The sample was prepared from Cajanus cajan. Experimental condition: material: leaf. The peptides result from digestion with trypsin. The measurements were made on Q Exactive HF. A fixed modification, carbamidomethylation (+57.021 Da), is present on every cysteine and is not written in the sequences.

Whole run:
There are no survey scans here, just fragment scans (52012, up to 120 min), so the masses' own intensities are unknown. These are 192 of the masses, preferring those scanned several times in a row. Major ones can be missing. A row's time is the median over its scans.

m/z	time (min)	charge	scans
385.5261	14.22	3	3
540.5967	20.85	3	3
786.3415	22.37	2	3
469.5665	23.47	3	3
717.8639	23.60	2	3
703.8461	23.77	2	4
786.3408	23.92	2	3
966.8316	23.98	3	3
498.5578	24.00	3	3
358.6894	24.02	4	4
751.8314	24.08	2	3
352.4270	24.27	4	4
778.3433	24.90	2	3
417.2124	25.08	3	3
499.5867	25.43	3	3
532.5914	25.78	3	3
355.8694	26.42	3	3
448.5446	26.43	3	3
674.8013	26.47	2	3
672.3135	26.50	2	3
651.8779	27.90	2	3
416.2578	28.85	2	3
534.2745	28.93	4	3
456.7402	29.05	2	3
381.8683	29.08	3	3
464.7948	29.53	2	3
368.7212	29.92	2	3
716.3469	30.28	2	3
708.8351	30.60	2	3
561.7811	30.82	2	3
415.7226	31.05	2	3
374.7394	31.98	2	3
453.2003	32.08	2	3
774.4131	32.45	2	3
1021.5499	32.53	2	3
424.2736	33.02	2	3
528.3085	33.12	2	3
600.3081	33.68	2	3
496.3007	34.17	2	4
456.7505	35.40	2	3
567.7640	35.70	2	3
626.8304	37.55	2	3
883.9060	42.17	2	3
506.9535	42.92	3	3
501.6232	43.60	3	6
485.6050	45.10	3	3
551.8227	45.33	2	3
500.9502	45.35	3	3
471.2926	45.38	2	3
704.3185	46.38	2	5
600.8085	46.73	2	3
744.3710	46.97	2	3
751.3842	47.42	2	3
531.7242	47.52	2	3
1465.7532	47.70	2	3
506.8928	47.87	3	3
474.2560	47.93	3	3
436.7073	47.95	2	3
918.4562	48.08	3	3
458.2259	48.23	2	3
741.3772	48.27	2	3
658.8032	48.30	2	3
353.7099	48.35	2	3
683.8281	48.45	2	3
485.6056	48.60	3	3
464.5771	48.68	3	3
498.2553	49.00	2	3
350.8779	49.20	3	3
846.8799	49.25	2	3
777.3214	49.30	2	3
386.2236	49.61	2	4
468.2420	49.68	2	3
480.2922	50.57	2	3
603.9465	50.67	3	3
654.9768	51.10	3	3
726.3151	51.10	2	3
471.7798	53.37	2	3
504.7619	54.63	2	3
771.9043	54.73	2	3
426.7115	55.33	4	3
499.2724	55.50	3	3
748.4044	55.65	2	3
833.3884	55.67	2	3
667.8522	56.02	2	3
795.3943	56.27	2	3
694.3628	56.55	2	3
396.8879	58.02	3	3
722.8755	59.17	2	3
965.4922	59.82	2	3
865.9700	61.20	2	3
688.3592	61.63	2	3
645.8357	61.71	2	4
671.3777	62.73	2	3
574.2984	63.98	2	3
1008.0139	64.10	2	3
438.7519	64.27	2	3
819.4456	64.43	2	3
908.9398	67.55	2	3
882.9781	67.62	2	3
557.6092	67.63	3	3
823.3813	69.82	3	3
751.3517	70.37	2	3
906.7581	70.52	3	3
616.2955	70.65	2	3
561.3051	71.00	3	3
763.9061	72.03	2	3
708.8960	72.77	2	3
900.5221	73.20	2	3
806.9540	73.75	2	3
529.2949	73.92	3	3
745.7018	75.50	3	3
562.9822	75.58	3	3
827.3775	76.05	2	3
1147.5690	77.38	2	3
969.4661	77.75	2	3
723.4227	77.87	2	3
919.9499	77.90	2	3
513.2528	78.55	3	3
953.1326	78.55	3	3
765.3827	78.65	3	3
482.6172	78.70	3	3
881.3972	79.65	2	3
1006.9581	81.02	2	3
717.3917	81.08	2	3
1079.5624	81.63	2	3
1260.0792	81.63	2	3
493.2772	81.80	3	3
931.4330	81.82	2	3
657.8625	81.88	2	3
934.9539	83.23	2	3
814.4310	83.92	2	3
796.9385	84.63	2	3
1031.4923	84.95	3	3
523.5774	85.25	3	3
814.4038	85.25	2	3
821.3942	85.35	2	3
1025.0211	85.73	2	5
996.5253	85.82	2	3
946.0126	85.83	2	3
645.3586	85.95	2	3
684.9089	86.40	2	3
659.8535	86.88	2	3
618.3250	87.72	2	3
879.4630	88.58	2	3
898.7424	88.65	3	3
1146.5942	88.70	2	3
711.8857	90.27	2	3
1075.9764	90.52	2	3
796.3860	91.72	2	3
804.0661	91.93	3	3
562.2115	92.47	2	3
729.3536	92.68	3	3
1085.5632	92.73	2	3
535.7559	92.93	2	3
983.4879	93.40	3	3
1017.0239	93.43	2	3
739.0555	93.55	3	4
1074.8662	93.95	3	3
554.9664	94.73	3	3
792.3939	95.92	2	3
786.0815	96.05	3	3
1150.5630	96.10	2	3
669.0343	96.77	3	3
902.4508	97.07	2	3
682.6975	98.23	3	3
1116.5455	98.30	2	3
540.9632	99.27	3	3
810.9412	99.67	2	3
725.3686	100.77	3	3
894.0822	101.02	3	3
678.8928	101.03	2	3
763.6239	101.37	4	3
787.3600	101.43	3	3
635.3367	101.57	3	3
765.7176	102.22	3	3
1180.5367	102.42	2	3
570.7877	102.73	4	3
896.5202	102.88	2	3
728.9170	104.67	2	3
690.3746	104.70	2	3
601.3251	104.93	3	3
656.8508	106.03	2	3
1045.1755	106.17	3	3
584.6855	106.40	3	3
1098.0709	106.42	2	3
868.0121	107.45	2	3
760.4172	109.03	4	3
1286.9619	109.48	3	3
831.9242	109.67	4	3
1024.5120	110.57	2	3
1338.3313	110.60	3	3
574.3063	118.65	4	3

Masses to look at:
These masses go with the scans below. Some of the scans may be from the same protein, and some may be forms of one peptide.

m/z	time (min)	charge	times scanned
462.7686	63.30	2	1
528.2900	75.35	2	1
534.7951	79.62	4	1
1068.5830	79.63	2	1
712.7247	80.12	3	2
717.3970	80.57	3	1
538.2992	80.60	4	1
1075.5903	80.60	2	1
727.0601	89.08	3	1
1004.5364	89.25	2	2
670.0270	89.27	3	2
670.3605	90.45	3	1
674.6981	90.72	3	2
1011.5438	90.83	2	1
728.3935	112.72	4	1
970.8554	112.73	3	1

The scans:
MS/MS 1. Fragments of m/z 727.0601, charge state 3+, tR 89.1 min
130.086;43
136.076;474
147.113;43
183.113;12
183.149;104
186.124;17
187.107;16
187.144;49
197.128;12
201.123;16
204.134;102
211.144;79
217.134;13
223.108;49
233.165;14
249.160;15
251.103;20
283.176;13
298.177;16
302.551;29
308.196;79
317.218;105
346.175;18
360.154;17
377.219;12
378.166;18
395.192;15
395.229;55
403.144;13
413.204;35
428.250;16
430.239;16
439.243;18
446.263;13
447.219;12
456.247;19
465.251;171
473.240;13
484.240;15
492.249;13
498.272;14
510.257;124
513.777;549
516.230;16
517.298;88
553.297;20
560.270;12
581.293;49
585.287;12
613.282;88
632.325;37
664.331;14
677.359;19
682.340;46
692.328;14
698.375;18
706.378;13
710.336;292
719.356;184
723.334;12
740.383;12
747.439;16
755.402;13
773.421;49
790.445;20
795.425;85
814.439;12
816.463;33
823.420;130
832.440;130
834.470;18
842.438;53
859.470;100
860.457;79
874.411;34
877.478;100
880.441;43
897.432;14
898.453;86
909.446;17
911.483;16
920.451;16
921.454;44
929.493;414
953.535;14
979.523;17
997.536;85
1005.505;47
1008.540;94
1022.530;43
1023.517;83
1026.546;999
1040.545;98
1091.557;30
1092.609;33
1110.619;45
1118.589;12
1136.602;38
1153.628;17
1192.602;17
Ions assigned: y1 at 147.113; y2 at 204.134; y3 at 317.218; y4 at 446.263; y5 at 517.298; y6 at 632.325; y7 at 719.356; y8 at 832.440; y9 at 929.493; y9^2+ at 465.251; y10 at 1026.546; y10^2+ at 513.777; b5 at 677.359; b6 at 790.445; b7 at 877.478; b7^2+ at 439.243; b8 at 1040.545; b9 at 1153.628; y1-17 at 130.086; y2-18 at 186.124; y2-17 at 187.107; y4-18 at 428.250; y9-18 at 911.483; y9-18^2+ at 456.247; y10-18 at 1008.540; b2-17 at 283.176; b6-17 at 773.421; b7-18 at 859.470; b7-17 at 860.457; b8-18 at 1022.530; b8-17 at 1023.517; b9-17 at 1136.602; b14-17^2+ at 823.420; b17-18^2+ at 979.523; internal LS-18 at 183.113; internal LP-28 at 183.149; internal LS at 201.123; internal LP at 211.144; internal SY-28 at 223.108; internal SY at 251.103; internal PLS at 298.177; internal LPP at 308.196; internal FET-18 at 360.154; internal FET at 378.166; internal PPLS at 395.229; internal SDAE at 403.144; internal PLSD at 413.204; internal PLSDA at 484.240; internal PPLSD at 510.257; internal PPLSDA at 581.293; internal PLSDAE at 613.282; Y immonium at 136.076
Shortlist:
1) KK[Carbamyl]FETLSYLPPLSDAELGK | 55%
2) K[Carbamyl]KFETLSYLPPLSDAELGK | 20%
3) [Carbamyl]-KKFETLSYLPPLSDAELGK | 15%
Same sequence; the site is what is uncertain.
Protein: Ribulose bisphosphate carboxylase small subunit, chloroplastic (RBCS, A0A151T097)

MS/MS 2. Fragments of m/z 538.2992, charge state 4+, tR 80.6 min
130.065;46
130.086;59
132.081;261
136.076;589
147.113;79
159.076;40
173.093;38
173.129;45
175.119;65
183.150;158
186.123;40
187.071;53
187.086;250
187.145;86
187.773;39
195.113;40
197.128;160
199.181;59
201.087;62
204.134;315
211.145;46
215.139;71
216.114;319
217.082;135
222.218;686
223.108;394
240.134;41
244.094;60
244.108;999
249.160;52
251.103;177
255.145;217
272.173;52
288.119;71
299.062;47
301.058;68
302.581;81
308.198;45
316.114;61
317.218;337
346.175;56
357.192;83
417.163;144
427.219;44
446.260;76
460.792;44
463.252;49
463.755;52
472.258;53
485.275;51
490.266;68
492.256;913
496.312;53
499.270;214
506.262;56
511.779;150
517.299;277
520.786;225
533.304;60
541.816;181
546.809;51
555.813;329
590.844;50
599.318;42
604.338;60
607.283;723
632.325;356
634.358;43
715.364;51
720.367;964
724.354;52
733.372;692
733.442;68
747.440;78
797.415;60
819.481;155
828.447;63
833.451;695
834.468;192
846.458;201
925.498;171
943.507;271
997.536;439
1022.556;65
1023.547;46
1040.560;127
Ions assigned: -
Shortlist: no reliable match

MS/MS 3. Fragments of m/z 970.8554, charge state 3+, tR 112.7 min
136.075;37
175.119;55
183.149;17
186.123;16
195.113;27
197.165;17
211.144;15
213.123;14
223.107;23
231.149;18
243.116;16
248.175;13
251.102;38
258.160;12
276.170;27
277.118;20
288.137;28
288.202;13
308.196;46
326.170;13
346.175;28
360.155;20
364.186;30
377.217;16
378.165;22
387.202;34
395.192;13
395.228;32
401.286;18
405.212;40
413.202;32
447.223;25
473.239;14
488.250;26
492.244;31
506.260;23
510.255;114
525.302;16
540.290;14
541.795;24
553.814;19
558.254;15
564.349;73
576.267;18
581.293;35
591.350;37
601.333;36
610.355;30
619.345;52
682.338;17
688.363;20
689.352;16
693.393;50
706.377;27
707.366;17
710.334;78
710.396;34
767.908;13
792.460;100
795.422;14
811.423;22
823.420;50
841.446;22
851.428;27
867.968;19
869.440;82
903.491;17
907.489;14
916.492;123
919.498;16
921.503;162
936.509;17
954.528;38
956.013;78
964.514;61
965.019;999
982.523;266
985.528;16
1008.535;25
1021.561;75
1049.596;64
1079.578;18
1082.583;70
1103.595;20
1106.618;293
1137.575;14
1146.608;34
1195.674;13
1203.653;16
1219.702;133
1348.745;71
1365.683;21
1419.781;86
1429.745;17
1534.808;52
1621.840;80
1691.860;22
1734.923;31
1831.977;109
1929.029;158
Ions assigned: -
Shortlist: no peptide assigned

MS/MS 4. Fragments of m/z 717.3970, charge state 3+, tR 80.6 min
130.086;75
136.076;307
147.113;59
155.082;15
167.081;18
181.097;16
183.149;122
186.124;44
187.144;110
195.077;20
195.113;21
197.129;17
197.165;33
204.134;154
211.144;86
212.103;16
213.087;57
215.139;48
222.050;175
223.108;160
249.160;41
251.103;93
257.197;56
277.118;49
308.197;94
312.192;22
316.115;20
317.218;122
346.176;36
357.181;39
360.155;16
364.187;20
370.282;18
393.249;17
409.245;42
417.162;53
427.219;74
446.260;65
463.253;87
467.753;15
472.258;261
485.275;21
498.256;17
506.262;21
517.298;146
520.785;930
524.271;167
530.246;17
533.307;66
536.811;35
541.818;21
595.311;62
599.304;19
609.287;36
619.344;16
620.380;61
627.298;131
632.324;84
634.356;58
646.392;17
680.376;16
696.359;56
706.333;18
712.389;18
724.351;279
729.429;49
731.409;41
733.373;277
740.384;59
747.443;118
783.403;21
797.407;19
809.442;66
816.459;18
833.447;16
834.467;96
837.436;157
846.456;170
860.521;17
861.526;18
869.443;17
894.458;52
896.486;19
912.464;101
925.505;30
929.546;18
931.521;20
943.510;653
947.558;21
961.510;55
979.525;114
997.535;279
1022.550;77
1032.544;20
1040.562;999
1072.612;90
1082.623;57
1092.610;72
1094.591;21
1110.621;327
Ions assigned: -
Shortlist: no confident match

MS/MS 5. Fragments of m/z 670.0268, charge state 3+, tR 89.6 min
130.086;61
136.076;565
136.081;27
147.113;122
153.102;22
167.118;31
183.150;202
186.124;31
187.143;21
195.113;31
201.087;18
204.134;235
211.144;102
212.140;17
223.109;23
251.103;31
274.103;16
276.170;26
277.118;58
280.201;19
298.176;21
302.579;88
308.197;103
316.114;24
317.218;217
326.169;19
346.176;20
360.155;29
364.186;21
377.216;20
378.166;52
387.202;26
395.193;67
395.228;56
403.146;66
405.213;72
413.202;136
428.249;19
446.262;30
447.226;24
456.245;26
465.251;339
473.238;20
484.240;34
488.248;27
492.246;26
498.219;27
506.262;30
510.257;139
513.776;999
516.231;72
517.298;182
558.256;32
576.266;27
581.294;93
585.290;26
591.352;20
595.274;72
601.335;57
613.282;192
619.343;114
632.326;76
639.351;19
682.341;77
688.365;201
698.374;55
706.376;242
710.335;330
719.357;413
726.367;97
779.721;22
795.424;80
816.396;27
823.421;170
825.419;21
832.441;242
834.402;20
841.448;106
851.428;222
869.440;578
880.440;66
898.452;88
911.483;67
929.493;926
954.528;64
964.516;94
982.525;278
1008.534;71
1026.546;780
Ions assigned: y1 at 147.113; y2 at 204.134; y3 at 317.218; y4 at 446.262; y5 at 517.298; y6 at 632.326; y7 at 719.357; y8 at 832.441; y9 at 929.493; y9^2+ at 465.251; y10 at 1026.546; y10^2+ at 513.776; b2 at 276.170; b3 at 405.213; b4 at 506.262; b5 at 619.343; b6 at 706.376; b7 at 869.440; b8 at 982.525; y1-17 at 130.086; y2-18 at 186.124; y4-18 at 428.249; y9-18 at 911.483; y9-18^2+ at 456.245; y10-18 at 1008.534; b3-18 at 387.202; b4-18 at 488.248; b5-18 at 601.335; b6-18 at 688.365; b7-18 at 851.428; b8-18 at 964.516; a3 at 377.216; a5 at 591.352; a7 at 841.448; a8 at 954.528; internal PP-28 at 167.118; internal LP-28 at 183.150; internal PP at 195.113; internal AE at 201.087; internal LP at 211.144; internal SY-28 at 223.109; internal SY at 251.103; internal SDA at 274.103; internal FE at 277.118; internal PLS at 298.176; internal LPP at 308.197; internal DAE at 316.114; internal LSY-18 at 346.176; internal FET-18 at 360.155; internal LSY at 364.186; internal FET at 378.166; internal PPLS at 395.228; internal SDAE at 403.146; internal PLSD at 413.202; internal PLSDA at 484.240; internal PPLSD at 510.257; internal PPLSDA at 581.294; internal PLSDAE at 613.282; Y immonium at 136.076
Shortlist:
1) KFETLSYLPPLSDAELGK | 99%
Protein: Ribulose bisphosphate carboxylase small subunit, chloroplastic (RBCS, A0A151T097)

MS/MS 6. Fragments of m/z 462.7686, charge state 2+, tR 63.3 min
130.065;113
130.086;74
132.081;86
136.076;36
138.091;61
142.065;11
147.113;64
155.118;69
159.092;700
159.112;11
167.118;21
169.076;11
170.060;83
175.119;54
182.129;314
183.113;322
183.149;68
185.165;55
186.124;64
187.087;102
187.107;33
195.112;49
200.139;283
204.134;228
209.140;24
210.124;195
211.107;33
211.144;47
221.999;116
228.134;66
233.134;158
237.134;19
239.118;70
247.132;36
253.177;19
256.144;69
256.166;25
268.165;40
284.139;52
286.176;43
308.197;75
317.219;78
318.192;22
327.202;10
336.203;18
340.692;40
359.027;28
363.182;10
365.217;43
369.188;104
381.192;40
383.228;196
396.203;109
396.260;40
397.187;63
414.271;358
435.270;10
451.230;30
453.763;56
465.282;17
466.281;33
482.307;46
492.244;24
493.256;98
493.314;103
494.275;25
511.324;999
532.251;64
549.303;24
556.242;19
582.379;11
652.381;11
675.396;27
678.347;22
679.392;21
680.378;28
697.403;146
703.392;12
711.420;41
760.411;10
Ions assigned: y1 at 147.113; y2 at 204.134; y3 at 317.219; y4 at 414.271; y5 at 511.324; y5^2+ at 256.166; y6 at 697.403; b2 at 228.134; y1-17 at 130.086; y2-18 at 186.124; y2-17 at 187.107; y4-18 at 396.260; y6-17 at 680.378; y6-17^2+ at 340.692; b2-18 at 210.124; b2-17 at 211.107; b3-18 at 396.203; b3-17 at 397.187; b4-18 at 493.256; b6-18 at 703.392; b7-18 at 760.411; a2 at 200.139; parent-18^2+ at 453.763; internal PP-28 at 167.118; internal PL-28 at 183.149; internal PP at 195.112; internal PL at 211.144; internal WP-28 at 256.144; internal PLG at 268.165; internal WP at 284.139; internal PPL at 308.197; internal PPLG at 365.217; internal WPP at 381.192; internal WPPL at 494.275; W immonium at 159.092
Shortlist:
1) QVWPPLGK | 99%
Protein: Ribulose bisphosphate carboxylase small subunit, chloroplastic (RBCS, A0A151T097)

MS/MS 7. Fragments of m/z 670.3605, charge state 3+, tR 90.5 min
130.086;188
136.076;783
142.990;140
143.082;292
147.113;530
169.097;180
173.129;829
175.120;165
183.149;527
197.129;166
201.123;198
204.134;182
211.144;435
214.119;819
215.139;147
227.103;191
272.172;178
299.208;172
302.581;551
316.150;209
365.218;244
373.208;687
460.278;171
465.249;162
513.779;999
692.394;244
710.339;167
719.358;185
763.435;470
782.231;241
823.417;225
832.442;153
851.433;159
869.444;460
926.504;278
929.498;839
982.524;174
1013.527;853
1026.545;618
Ions assigned: y1 at 147.113; y2 at 204.134; y7 at 719.358; y8 at 832.442; y9 at 929.498; y9^2+ at 465.249; y10 at 1026.545; y10^2+ at 513.779; b7 at 869.444; b8 at 982.524; y1-17 at 130.086; y3-18 at 299.208; b7-18 at 851.433; internal LSD at 316.150; Y immonium at 136.076
Shortlist:
1) KFETLSYLPPLSDAELGK via the M+1 peak | 90%
Protein: Ribulose bisphosphate carboxylase small subunit, chloroplastic (RBCS, A0A151T097)

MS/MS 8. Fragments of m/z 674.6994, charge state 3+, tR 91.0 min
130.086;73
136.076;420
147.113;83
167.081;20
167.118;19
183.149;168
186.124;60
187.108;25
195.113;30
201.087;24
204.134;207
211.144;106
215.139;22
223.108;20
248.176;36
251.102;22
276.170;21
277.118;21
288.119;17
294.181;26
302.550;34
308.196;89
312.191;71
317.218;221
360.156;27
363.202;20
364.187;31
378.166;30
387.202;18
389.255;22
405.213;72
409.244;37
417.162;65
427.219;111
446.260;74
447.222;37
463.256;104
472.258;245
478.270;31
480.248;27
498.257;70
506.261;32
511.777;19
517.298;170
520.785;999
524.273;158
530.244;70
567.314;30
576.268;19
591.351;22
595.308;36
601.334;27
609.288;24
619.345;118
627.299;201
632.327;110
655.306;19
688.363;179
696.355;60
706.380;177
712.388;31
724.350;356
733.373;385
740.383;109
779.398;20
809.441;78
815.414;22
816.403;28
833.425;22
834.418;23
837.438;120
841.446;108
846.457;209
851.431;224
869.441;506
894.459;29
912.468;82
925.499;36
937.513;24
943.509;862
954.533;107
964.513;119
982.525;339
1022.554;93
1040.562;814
Ions assigned: -
Shortlist: no peptide assigned

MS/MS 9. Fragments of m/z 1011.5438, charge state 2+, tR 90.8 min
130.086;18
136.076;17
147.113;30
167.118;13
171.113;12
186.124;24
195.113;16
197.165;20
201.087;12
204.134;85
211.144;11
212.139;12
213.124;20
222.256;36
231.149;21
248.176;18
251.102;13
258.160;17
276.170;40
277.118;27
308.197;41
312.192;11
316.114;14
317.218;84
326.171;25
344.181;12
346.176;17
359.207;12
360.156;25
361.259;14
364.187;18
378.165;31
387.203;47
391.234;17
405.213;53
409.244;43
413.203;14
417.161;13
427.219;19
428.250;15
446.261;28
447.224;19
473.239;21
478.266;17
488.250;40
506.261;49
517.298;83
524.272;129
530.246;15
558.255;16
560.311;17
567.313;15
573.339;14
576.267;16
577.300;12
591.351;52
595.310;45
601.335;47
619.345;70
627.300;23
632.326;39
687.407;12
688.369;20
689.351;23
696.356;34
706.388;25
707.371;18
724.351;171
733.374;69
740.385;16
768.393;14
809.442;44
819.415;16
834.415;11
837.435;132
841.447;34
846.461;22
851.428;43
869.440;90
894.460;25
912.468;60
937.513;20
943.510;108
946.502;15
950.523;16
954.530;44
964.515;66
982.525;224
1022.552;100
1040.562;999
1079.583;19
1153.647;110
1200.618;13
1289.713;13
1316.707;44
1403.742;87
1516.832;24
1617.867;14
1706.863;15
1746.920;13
Ions assigned: -
Shortlist: no confident match

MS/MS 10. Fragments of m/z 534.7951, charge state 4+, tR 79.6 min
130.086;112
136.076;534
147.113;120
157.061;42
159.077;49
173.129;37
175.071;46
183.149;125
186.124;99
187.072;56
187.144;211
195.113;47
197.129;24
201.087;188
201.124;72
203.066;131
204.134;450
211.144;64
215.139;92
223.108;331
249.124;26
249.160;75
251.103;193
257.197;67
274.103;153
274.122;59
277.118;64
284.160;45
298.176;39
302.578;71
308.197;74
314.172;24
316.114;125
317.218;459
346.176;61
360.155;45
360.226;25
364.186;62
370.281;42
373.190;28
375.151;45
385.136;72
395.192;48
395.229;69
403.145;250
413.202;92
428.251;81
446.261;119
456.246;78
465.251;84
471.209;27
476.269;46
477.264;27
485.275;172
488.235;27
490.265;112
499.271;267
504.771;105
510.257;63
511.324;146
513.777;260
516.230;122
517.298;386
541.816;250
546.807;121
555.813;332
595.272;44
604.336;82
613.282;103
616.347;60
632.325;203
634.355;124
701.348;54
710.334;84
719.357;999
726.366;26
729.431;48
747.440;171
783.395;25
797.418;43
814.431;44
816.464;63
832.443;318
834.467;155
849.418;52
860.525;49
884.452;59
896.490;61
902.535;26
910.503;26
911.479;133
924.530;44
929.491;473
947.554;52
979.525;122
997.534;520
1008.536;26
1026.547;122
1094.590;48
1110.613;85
Relative to scan 5, this peptide measures about 128.09 Da heavier. Shared peaks include that scan's y5, y6, y7, y8, y9, y9^2+, y10 and y10^2+. Moved by the same mass: scan 5's b4 to 634.355 (b5 here), b5 to 747.440 (b6 here), b6 to 834.467 (b7 here), b7 to 997.534 (b8 here), b8 to 1110.613 (b9 here).
Ions assigned: y1 at 147.113; y2 at 204.134; y3 at 317.218; y4 at 446.261; y5 at 517.298; y6 at 632.325; y7 at 719.357; y8 at 832.443; y9 at 929.491; y9^2+ at 465.251; y10 at 1026.547; y10^2+ at 513.777; b2 at 257.197; b5 at 634.355; b6 at 747.440; b7 at 834.467; b8 at 997.534; b8^2+ at 499.271; b9 at 1110.613; b9^2+ at 555.813; b10^2+ at 604.336; y1-17 at 130.086; y2-18 at 186.124; y4-18 at 428.251; y7-18 at 701.348; y8-18 at 814.431; y9-18 at 911.479; y9-18^2+ at 456.246; y10-18 at 1008.536; y10-18^2+ at 504.771; b5-18 at 616.347; b6-18 at 729.431; b7-18 at 816.464; b8-18 at 979.525; b8-18^2+ at 490.265; b9-18^2+ at 546.807; internal DA-28 at 159.077; internal LS-28 at 173.129; internal SD-28 at 175.071; internal LP-28 at 183.149; internal DA at 187.072; internal TL-28 at 187.144; internal PP at 195.113; internal TL-18 at 197.129; internal AE at 201.087; internal LS at 201.124; internal SD at 203.066; internal LP at 211.144; internal TL at 215.139; internal SY-28 at 223.108; internal FE-28 at 249.124; internal SY at 251.103; internal SDA at 274.103; internal FE at 277.118; internal PLS at 298.176; internal LPP at 308.197; internal AEL at 314.172; internal DAE at 316.114; internal LSY-18 at 346.176; internal LSY at 364.186; internal PPLS at 395.229; internal SDAE at 403.145; internal PLSD at 413.202; internal PPLSD at 510.257; internal PLSDAE at 613.282; Y immonium at 136.076
Shortlist:
1) KKFETLSYLPPLSDAELGK | 99%
Protein: Ribulose bisphosphate carboxylase small subunit, chloroplastic (RBCS, A0A151T097)

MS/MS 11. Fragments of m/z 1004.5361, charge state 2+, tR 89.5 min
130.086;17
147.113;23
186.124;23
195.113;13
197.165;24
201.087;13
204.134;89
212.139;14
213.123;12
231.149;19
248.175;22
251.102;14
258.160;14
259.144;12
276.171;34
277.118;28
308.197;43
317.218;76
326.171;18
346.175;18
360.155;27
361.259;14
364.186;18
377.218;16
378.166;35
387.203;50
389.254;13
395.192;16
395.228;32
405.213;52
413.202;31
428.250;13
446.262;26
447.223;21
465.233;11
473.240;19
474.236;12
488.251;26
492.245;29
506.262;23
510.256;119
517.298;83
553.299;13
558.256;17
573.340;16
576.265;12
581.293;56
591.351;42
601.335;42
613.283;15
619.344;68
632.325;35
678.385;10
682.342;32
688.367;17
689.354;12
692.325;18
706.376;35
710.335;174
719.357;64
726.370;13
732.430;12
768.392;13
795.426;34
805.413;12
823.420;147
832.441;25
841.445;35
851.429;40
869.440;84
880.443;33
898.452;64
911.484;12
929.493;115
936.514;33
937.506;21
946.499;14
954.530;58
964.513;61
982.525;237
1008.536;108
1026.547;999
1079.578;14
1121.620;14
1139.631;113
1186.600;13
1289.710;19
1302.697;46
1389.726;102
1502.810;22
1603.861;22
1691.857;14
The same neutral mass as scan 5, in a different charge state and at about the same time. Recurring here: scan 5's y3, y4, y5, y6, y7, y8, y9 and y10.
Ions assigned: y1 at 147.113; y2 at 204.134; y3 at 317.218; y4 at 446.262; y5 at 517.298; y6 at 632.325; y7 at 719.357; y8 at 832.441; y9 at 929.493; y10 at 1026.547; y11 at 1139.631; y12 at 1302.697; y13 at 1389.726; y14 at 1502.810; y15 at 1603.861; b2 at 276.171; b3 at 405.213; b4 at 506.262; b5 at 619.344; b6 at 706.376; b7 at 869.440; b8 at 982.525; b9 at 1079.578; b11 at 1289.710; b15 at 1691.857; y1-17 at 130.086; y2-18 at 186.124; y4-18 at 428.250; y9-18 at 911.484; y10-18 at 1008.536; y11-18 at 1121.620; b2-18 at 258.160; b2-17 at 259.144; b3-18 at 387.203; b4-18 at 488.251; b5-18 at 601.335; b6-18 at 688.367; b6-17 at 689.354; b7-18 at 851.429; b8-18 at 964.513; a2 at 248.175; a3 at 377.218; a5 at 591.351; a6 at 678.385; a7 at 841.445; a8 at 954.530; internal PP at 195.113; internal AE at 201.087; internal SY at 251.102; internal FE at 277.118; internal LPP at 308.197; internal LSY-18 at 346.175; internal FET-18 at 360.155; internal LSY at 364.186; internal FET at 378.166; internal PPLS at 395.228; internal PLSD at 413.202; internal TLSY at 465.233; internal PPLSD at 510.256; internal PPLSDA at 581.293; internal PLSDAE at 613.283
Shortlist:
1) KFETLSYLPPLSDAELGK | 99%
Protein: Ribulose bisphosphate carboxylase small subunit, chloroplastic (RBCS, A0A151T097)

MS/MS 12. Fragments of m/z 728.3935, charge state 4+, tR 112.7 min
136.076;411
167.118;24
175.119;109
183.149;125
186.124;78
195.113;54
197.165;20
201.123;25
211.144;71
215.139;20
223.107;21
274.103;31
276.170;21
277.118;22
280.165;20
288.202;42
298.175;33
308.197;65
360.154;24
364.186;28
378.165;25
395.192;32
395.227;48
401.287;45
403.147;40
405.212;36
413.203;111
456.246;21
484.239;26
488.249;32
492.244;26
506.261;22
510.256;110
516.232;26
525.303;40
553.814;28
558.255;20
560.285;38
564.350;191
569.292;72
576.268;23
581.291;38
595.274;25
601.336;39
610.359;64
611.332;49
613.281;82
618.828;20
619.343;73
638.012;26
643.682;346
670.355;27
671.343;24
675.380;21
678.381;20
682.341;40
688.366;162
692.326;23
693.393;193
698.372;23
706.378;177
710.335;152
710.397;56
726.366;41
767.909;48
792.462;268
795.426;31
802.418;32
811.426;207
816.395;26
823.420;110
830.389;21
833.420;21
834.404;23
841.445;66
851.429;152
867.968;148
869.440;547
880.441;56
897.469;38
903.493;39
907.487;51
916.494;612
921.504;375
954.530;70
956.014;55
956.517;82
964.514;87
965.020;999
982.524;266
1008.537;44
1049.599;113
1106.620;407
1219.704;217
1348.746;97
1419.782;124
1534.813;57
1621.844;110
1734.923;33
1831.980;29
Ions assigned: -
Shortlist: unidentified

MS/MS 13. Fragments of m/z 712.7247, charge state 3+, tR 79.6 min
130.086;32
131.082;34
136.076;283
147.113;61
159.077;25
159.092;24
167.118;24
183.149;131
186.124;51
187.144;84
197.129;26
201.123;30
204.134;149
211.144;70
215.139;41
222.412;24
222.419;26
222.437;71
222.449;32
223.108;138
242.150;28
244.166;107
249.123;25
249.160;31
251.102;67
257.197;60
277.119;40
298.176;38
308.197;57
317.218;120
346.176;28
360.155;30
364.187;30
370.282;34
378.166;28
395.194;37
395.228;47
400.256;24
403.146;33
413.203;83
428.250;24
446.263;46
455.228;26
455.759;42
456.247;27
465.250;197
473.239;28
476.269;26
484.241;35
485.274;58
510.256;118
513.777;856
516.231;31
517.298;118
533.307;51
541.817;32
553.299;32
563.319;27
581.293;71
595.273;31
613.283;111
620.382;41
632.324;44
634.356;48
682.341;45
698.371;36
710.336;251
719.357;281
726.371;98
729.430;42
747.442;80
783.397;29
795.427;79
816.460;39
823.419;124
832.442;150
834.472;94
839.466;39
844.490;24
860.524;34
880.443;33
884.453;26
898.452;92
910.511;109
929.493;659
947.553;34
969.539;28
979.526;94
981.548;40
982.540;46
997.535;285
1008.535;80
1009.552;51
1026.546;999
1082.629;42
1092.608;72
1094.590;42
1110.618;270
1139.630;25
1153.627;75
The same neutral mass as scan 10, at another charge and at about the same time. Recurring here: that scan's y5, y6, y7, y8, y9, y9^2+, y10 and y10^2+.
Ions assigned: y1 at 147.113; y2 at 204.134; y3 at 317.218; y4 at 446.263; y5 at 517.298; y6 at 632.324; y7 at 719.357; y8 at 832.442; y9 at 929.493; y9^2+ at 465.250; y10 at 1026.546; y10^2+ at 513.777; y11 at 1139.630; b2 at 257.197; b4 at 533.307; b5 at 634.356; b6 at 747.442; b7 at 834.472; b8 at 997.535; b9 at 1110.618; y1-17 at 130.086; y2-18 at 186.124; y4-18 at 428.250; y9-18^2+ at 456.247; y10-18 at 1008.535; b6-18 at 729.430; b7-18 at 816.460; b8-18 at 979.526; b9-18 at 1092.608; a8 at 969.539; a9 at 1082.629; internal LP-28 at 183.149; internal TL-28 at 187.144; internal TL-18 at 197.129; internal LS at 201.123; internal LP at 211.144; internal TL at 215.139; internal SY-28 at 223.108; internal FE-28 at 249.123; internal SY at 251.102; internal FE at 277.119; internal PLS at 298.176; internal LPP at 308.197; internal LSY-18 at 346.176; internal FET-18 at 360.155; internal LSY at 364.187; internal FET at 378.166; internal PPLS at 395.228; internal SDAE at 403.146; internal PLSD at 413.203; internal PLSDA at 484.241; internal PPLSD at 510.256; internal PPLSDA at 581.293; internal PLSDAE at 613.283; Y immonium at 136.076
Shortlist:
1) KKFETLSYLPPLSDAELGK | 99%
Protein: Ribulose bisphosphate carboxylase small subunit, chloroplastic (RBCS, A0A151T097)

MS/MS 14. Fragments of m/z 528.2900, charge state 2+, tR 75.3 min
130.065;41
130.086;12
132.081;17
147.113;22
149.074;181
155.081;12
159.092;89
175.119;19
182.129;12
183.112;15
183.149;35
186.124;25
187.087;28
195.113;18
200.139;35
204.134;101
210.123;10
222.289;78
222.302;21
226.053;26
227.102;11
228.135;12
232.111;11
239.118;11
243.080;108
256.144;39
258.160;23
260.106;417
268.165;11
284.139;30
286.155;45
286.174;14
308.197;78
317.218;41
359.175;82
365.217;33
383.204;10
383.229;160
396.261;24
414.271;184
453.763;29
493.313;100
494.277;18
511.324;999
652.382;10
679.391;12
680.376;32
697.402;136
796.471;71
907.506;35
Compared with scan 6, this peptide measures about 131.04 Da heavier. Recurring here: scan 6's y1, y2, y3, y4, y5 and y6. Moved by the same mass: scan 6's b2 to 359.175 (b3 here).
Ions assigned: y1 at 147.113; y2 at 204.134; y3 at 317.218; y4 at 414.271; y5 at 511.324; y6 at 697.402; y7 at 796.471; b2 at 260.106; b3 at 359.175; y1-17 at 130.086; y2-18 at 186.124; y4-18 at 396.261; y6-17 at 680.376; y8-17 at 907.506; b2-17 at 243.080; a2 at 232.111; internal PP at 195.113; internal QV-28 at 200.139; internal QV at 228.135; internal WP-28 at 256.144; internal VW-28 at 258.160; internal PLG at 268.165; internal WP at 284.139; internal VW at 286.155; internal PPL at 308.197; internal PPLG at 365.217; internal WPPL at 494.277; W immonium at 159.092
Shortlist:
1) MQVWPPLGK | 99%
Protein: Ribulose bisphosphate carboxylase small subunit, chloroplastic (RBCS, A0A151T097)

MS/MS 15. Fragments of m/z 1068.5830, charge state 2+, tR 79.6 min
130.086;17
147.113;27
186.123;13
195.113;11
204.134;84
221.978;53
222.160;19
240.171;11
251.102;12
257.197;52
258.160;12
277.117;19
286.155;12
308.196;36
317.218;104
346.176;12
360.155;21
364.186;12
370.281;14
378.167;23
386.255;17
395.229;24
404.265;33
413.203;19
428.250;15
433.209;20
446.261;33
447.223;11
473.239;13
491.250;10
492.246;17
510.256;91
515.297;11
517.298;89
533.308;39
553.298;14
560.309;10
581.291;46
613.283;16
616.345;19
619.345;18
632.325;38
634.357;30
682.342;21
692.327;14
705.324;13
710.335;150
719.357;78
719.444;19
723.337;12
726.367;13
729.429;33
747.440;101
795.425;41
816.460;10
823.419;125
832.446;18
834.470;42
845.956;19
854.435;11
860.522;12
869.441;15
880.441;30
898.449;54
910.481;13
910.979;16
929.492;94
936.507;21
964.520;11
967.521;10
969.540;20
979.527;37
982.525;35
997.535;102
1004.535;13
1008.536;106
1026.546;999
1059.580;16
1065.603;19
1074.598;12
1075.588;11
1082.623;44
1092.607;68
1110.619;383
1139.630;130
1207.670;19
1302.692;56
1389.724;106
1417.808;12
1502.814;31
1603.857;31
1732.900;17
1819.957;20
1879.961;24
The same neutral mass as scan 10, in a different charge state and at about the same time. The peaks in common include that scan's y3, y4, y5, y6, y7, y8, y9 and y10.
Ions assigned: y1 at 147.113; y2 at 204.134; y3 at 317.218; y4 at 446.261; y5 at 517.298; y6 at 632.325; y7 at 719.357; y8 at 832.446; y9 at 929.492; y10 at 1026.546; y11 at 1139.630; y12 at 1302.692; y13 at 1389.724; y14 at 1502.814; y15 at 1603.857; y16 at 1732.900; y17 at 1879.961; y18^2+ at 1004.535; b2 at 257.197; b3 at 404.265; b4 at 533.308; b5 at 634.357; b6 at 747.440; b7 at 834.470; b8 at 997.535; b9 at 1110.619; b10 at 1207.670; b12 at 1417.808; b15^2+ at 845.956; b16 at 1819.957; b16^2+ at 910.481; y1-17 at 130.086; y2-18 at 186.123; y4-18 at 428.250; y10-18 at 1008.536; b2-17 at 240.171; b3-18 at 386.255; b4-18 at 515.297; b5-18 at 616.345; b6-18 at 729.429; b7-18 at 816.460; b8-18 at 979.527; b9-18 at 1092.607; a6 at 719.444; a8 at 969.540; a9 at 1082.623; parent-18^2+ at 1059.580; internal PP at 195.113; internal SY at 251.102; internal FE at 277.117; internal LPP at 308.196; internal LSY-18 at 346.176; internal FET-18 at 360.155; internal LSY at 364.186; internal FET at 378.167; internal PPLS at 395.229; internal PLSD at 413.203; internal FETL at 491.250; internal PPLSD at 510.256; internal PPLSDA at 581.291; internal PLSDAE at 613.283; b16^2+ isotope at 910.979
Shortlist:
1) KKFETLSYLPPLSDAELGK | 99%
Protein: Ribulose bisphosphate carboxylase small subunit, chloroplastic (RBCS, A0A151T097)

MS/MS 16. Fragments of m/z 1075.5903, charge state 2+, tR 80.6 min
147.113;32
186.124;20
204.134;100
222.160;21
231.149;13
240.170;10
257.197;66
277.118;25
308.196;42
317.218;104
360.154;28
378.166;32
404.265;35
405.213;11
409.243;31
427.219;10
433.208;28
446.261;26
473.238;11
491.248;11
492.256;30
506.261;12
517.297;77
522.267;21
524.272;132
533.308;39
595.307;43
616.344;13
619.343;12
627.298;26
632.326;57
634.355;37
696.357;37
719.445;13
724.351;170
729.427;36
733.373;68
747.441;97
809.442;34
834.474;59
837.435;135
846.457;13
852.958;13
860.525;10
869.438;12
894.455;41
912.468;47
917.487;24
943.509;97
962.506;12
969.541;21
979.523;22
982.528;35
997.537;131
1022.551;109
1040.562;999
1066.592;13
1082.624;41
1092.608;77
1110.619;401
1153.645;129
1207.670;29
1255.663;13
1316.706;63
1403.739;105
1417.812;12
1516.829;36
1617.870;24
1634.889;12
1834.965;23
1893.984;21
Ions assigned: -
Shortlist: no reliable match

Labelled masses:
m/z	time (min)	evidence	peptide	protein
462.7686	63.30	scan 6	QVWPPLGK	RBCS
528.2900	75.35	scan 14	MQVWPPLGK	RBCS
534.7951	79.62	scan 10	KKFETLSYLPPLSDAELGK	RBCS
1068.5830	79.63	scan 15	KKFETLSYLPPLSDAELGK	RBCS
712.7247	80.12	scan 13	KKFETLSYLPPLSDAELGK	RBCS
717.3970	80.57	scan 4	unknown	-
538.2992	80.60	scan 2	unknown	-
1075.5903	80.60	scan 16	unknown	-
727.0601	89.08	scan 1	KK[Carbamyl]FETLSYLPPLSDAELGK (site uncertain)	RBCS
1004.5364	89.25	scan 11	KFETLSYLPPLSDAELGK	RBCS
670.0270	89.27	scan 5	KFETLSYLPPLSDAELGK	RBCS
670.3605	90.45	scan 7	KFETLSYLPPLSDAELGK via the M+1 peak	RBCS
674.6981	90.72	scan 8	unknown	-
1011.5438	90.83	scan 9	unknown	-
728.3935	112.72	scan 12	unknown	-
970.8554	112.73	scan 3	unknown	-

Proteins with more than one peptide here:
- Scans 1, 5, 6, 7, 10, 11, 13, 14 and 15: 4 peptides of Ribulose bisphosphate carboxylase small subunit, chloroplastic (RBCS, A0A151T097). These scans cover residues 56-83 of its 178 residues.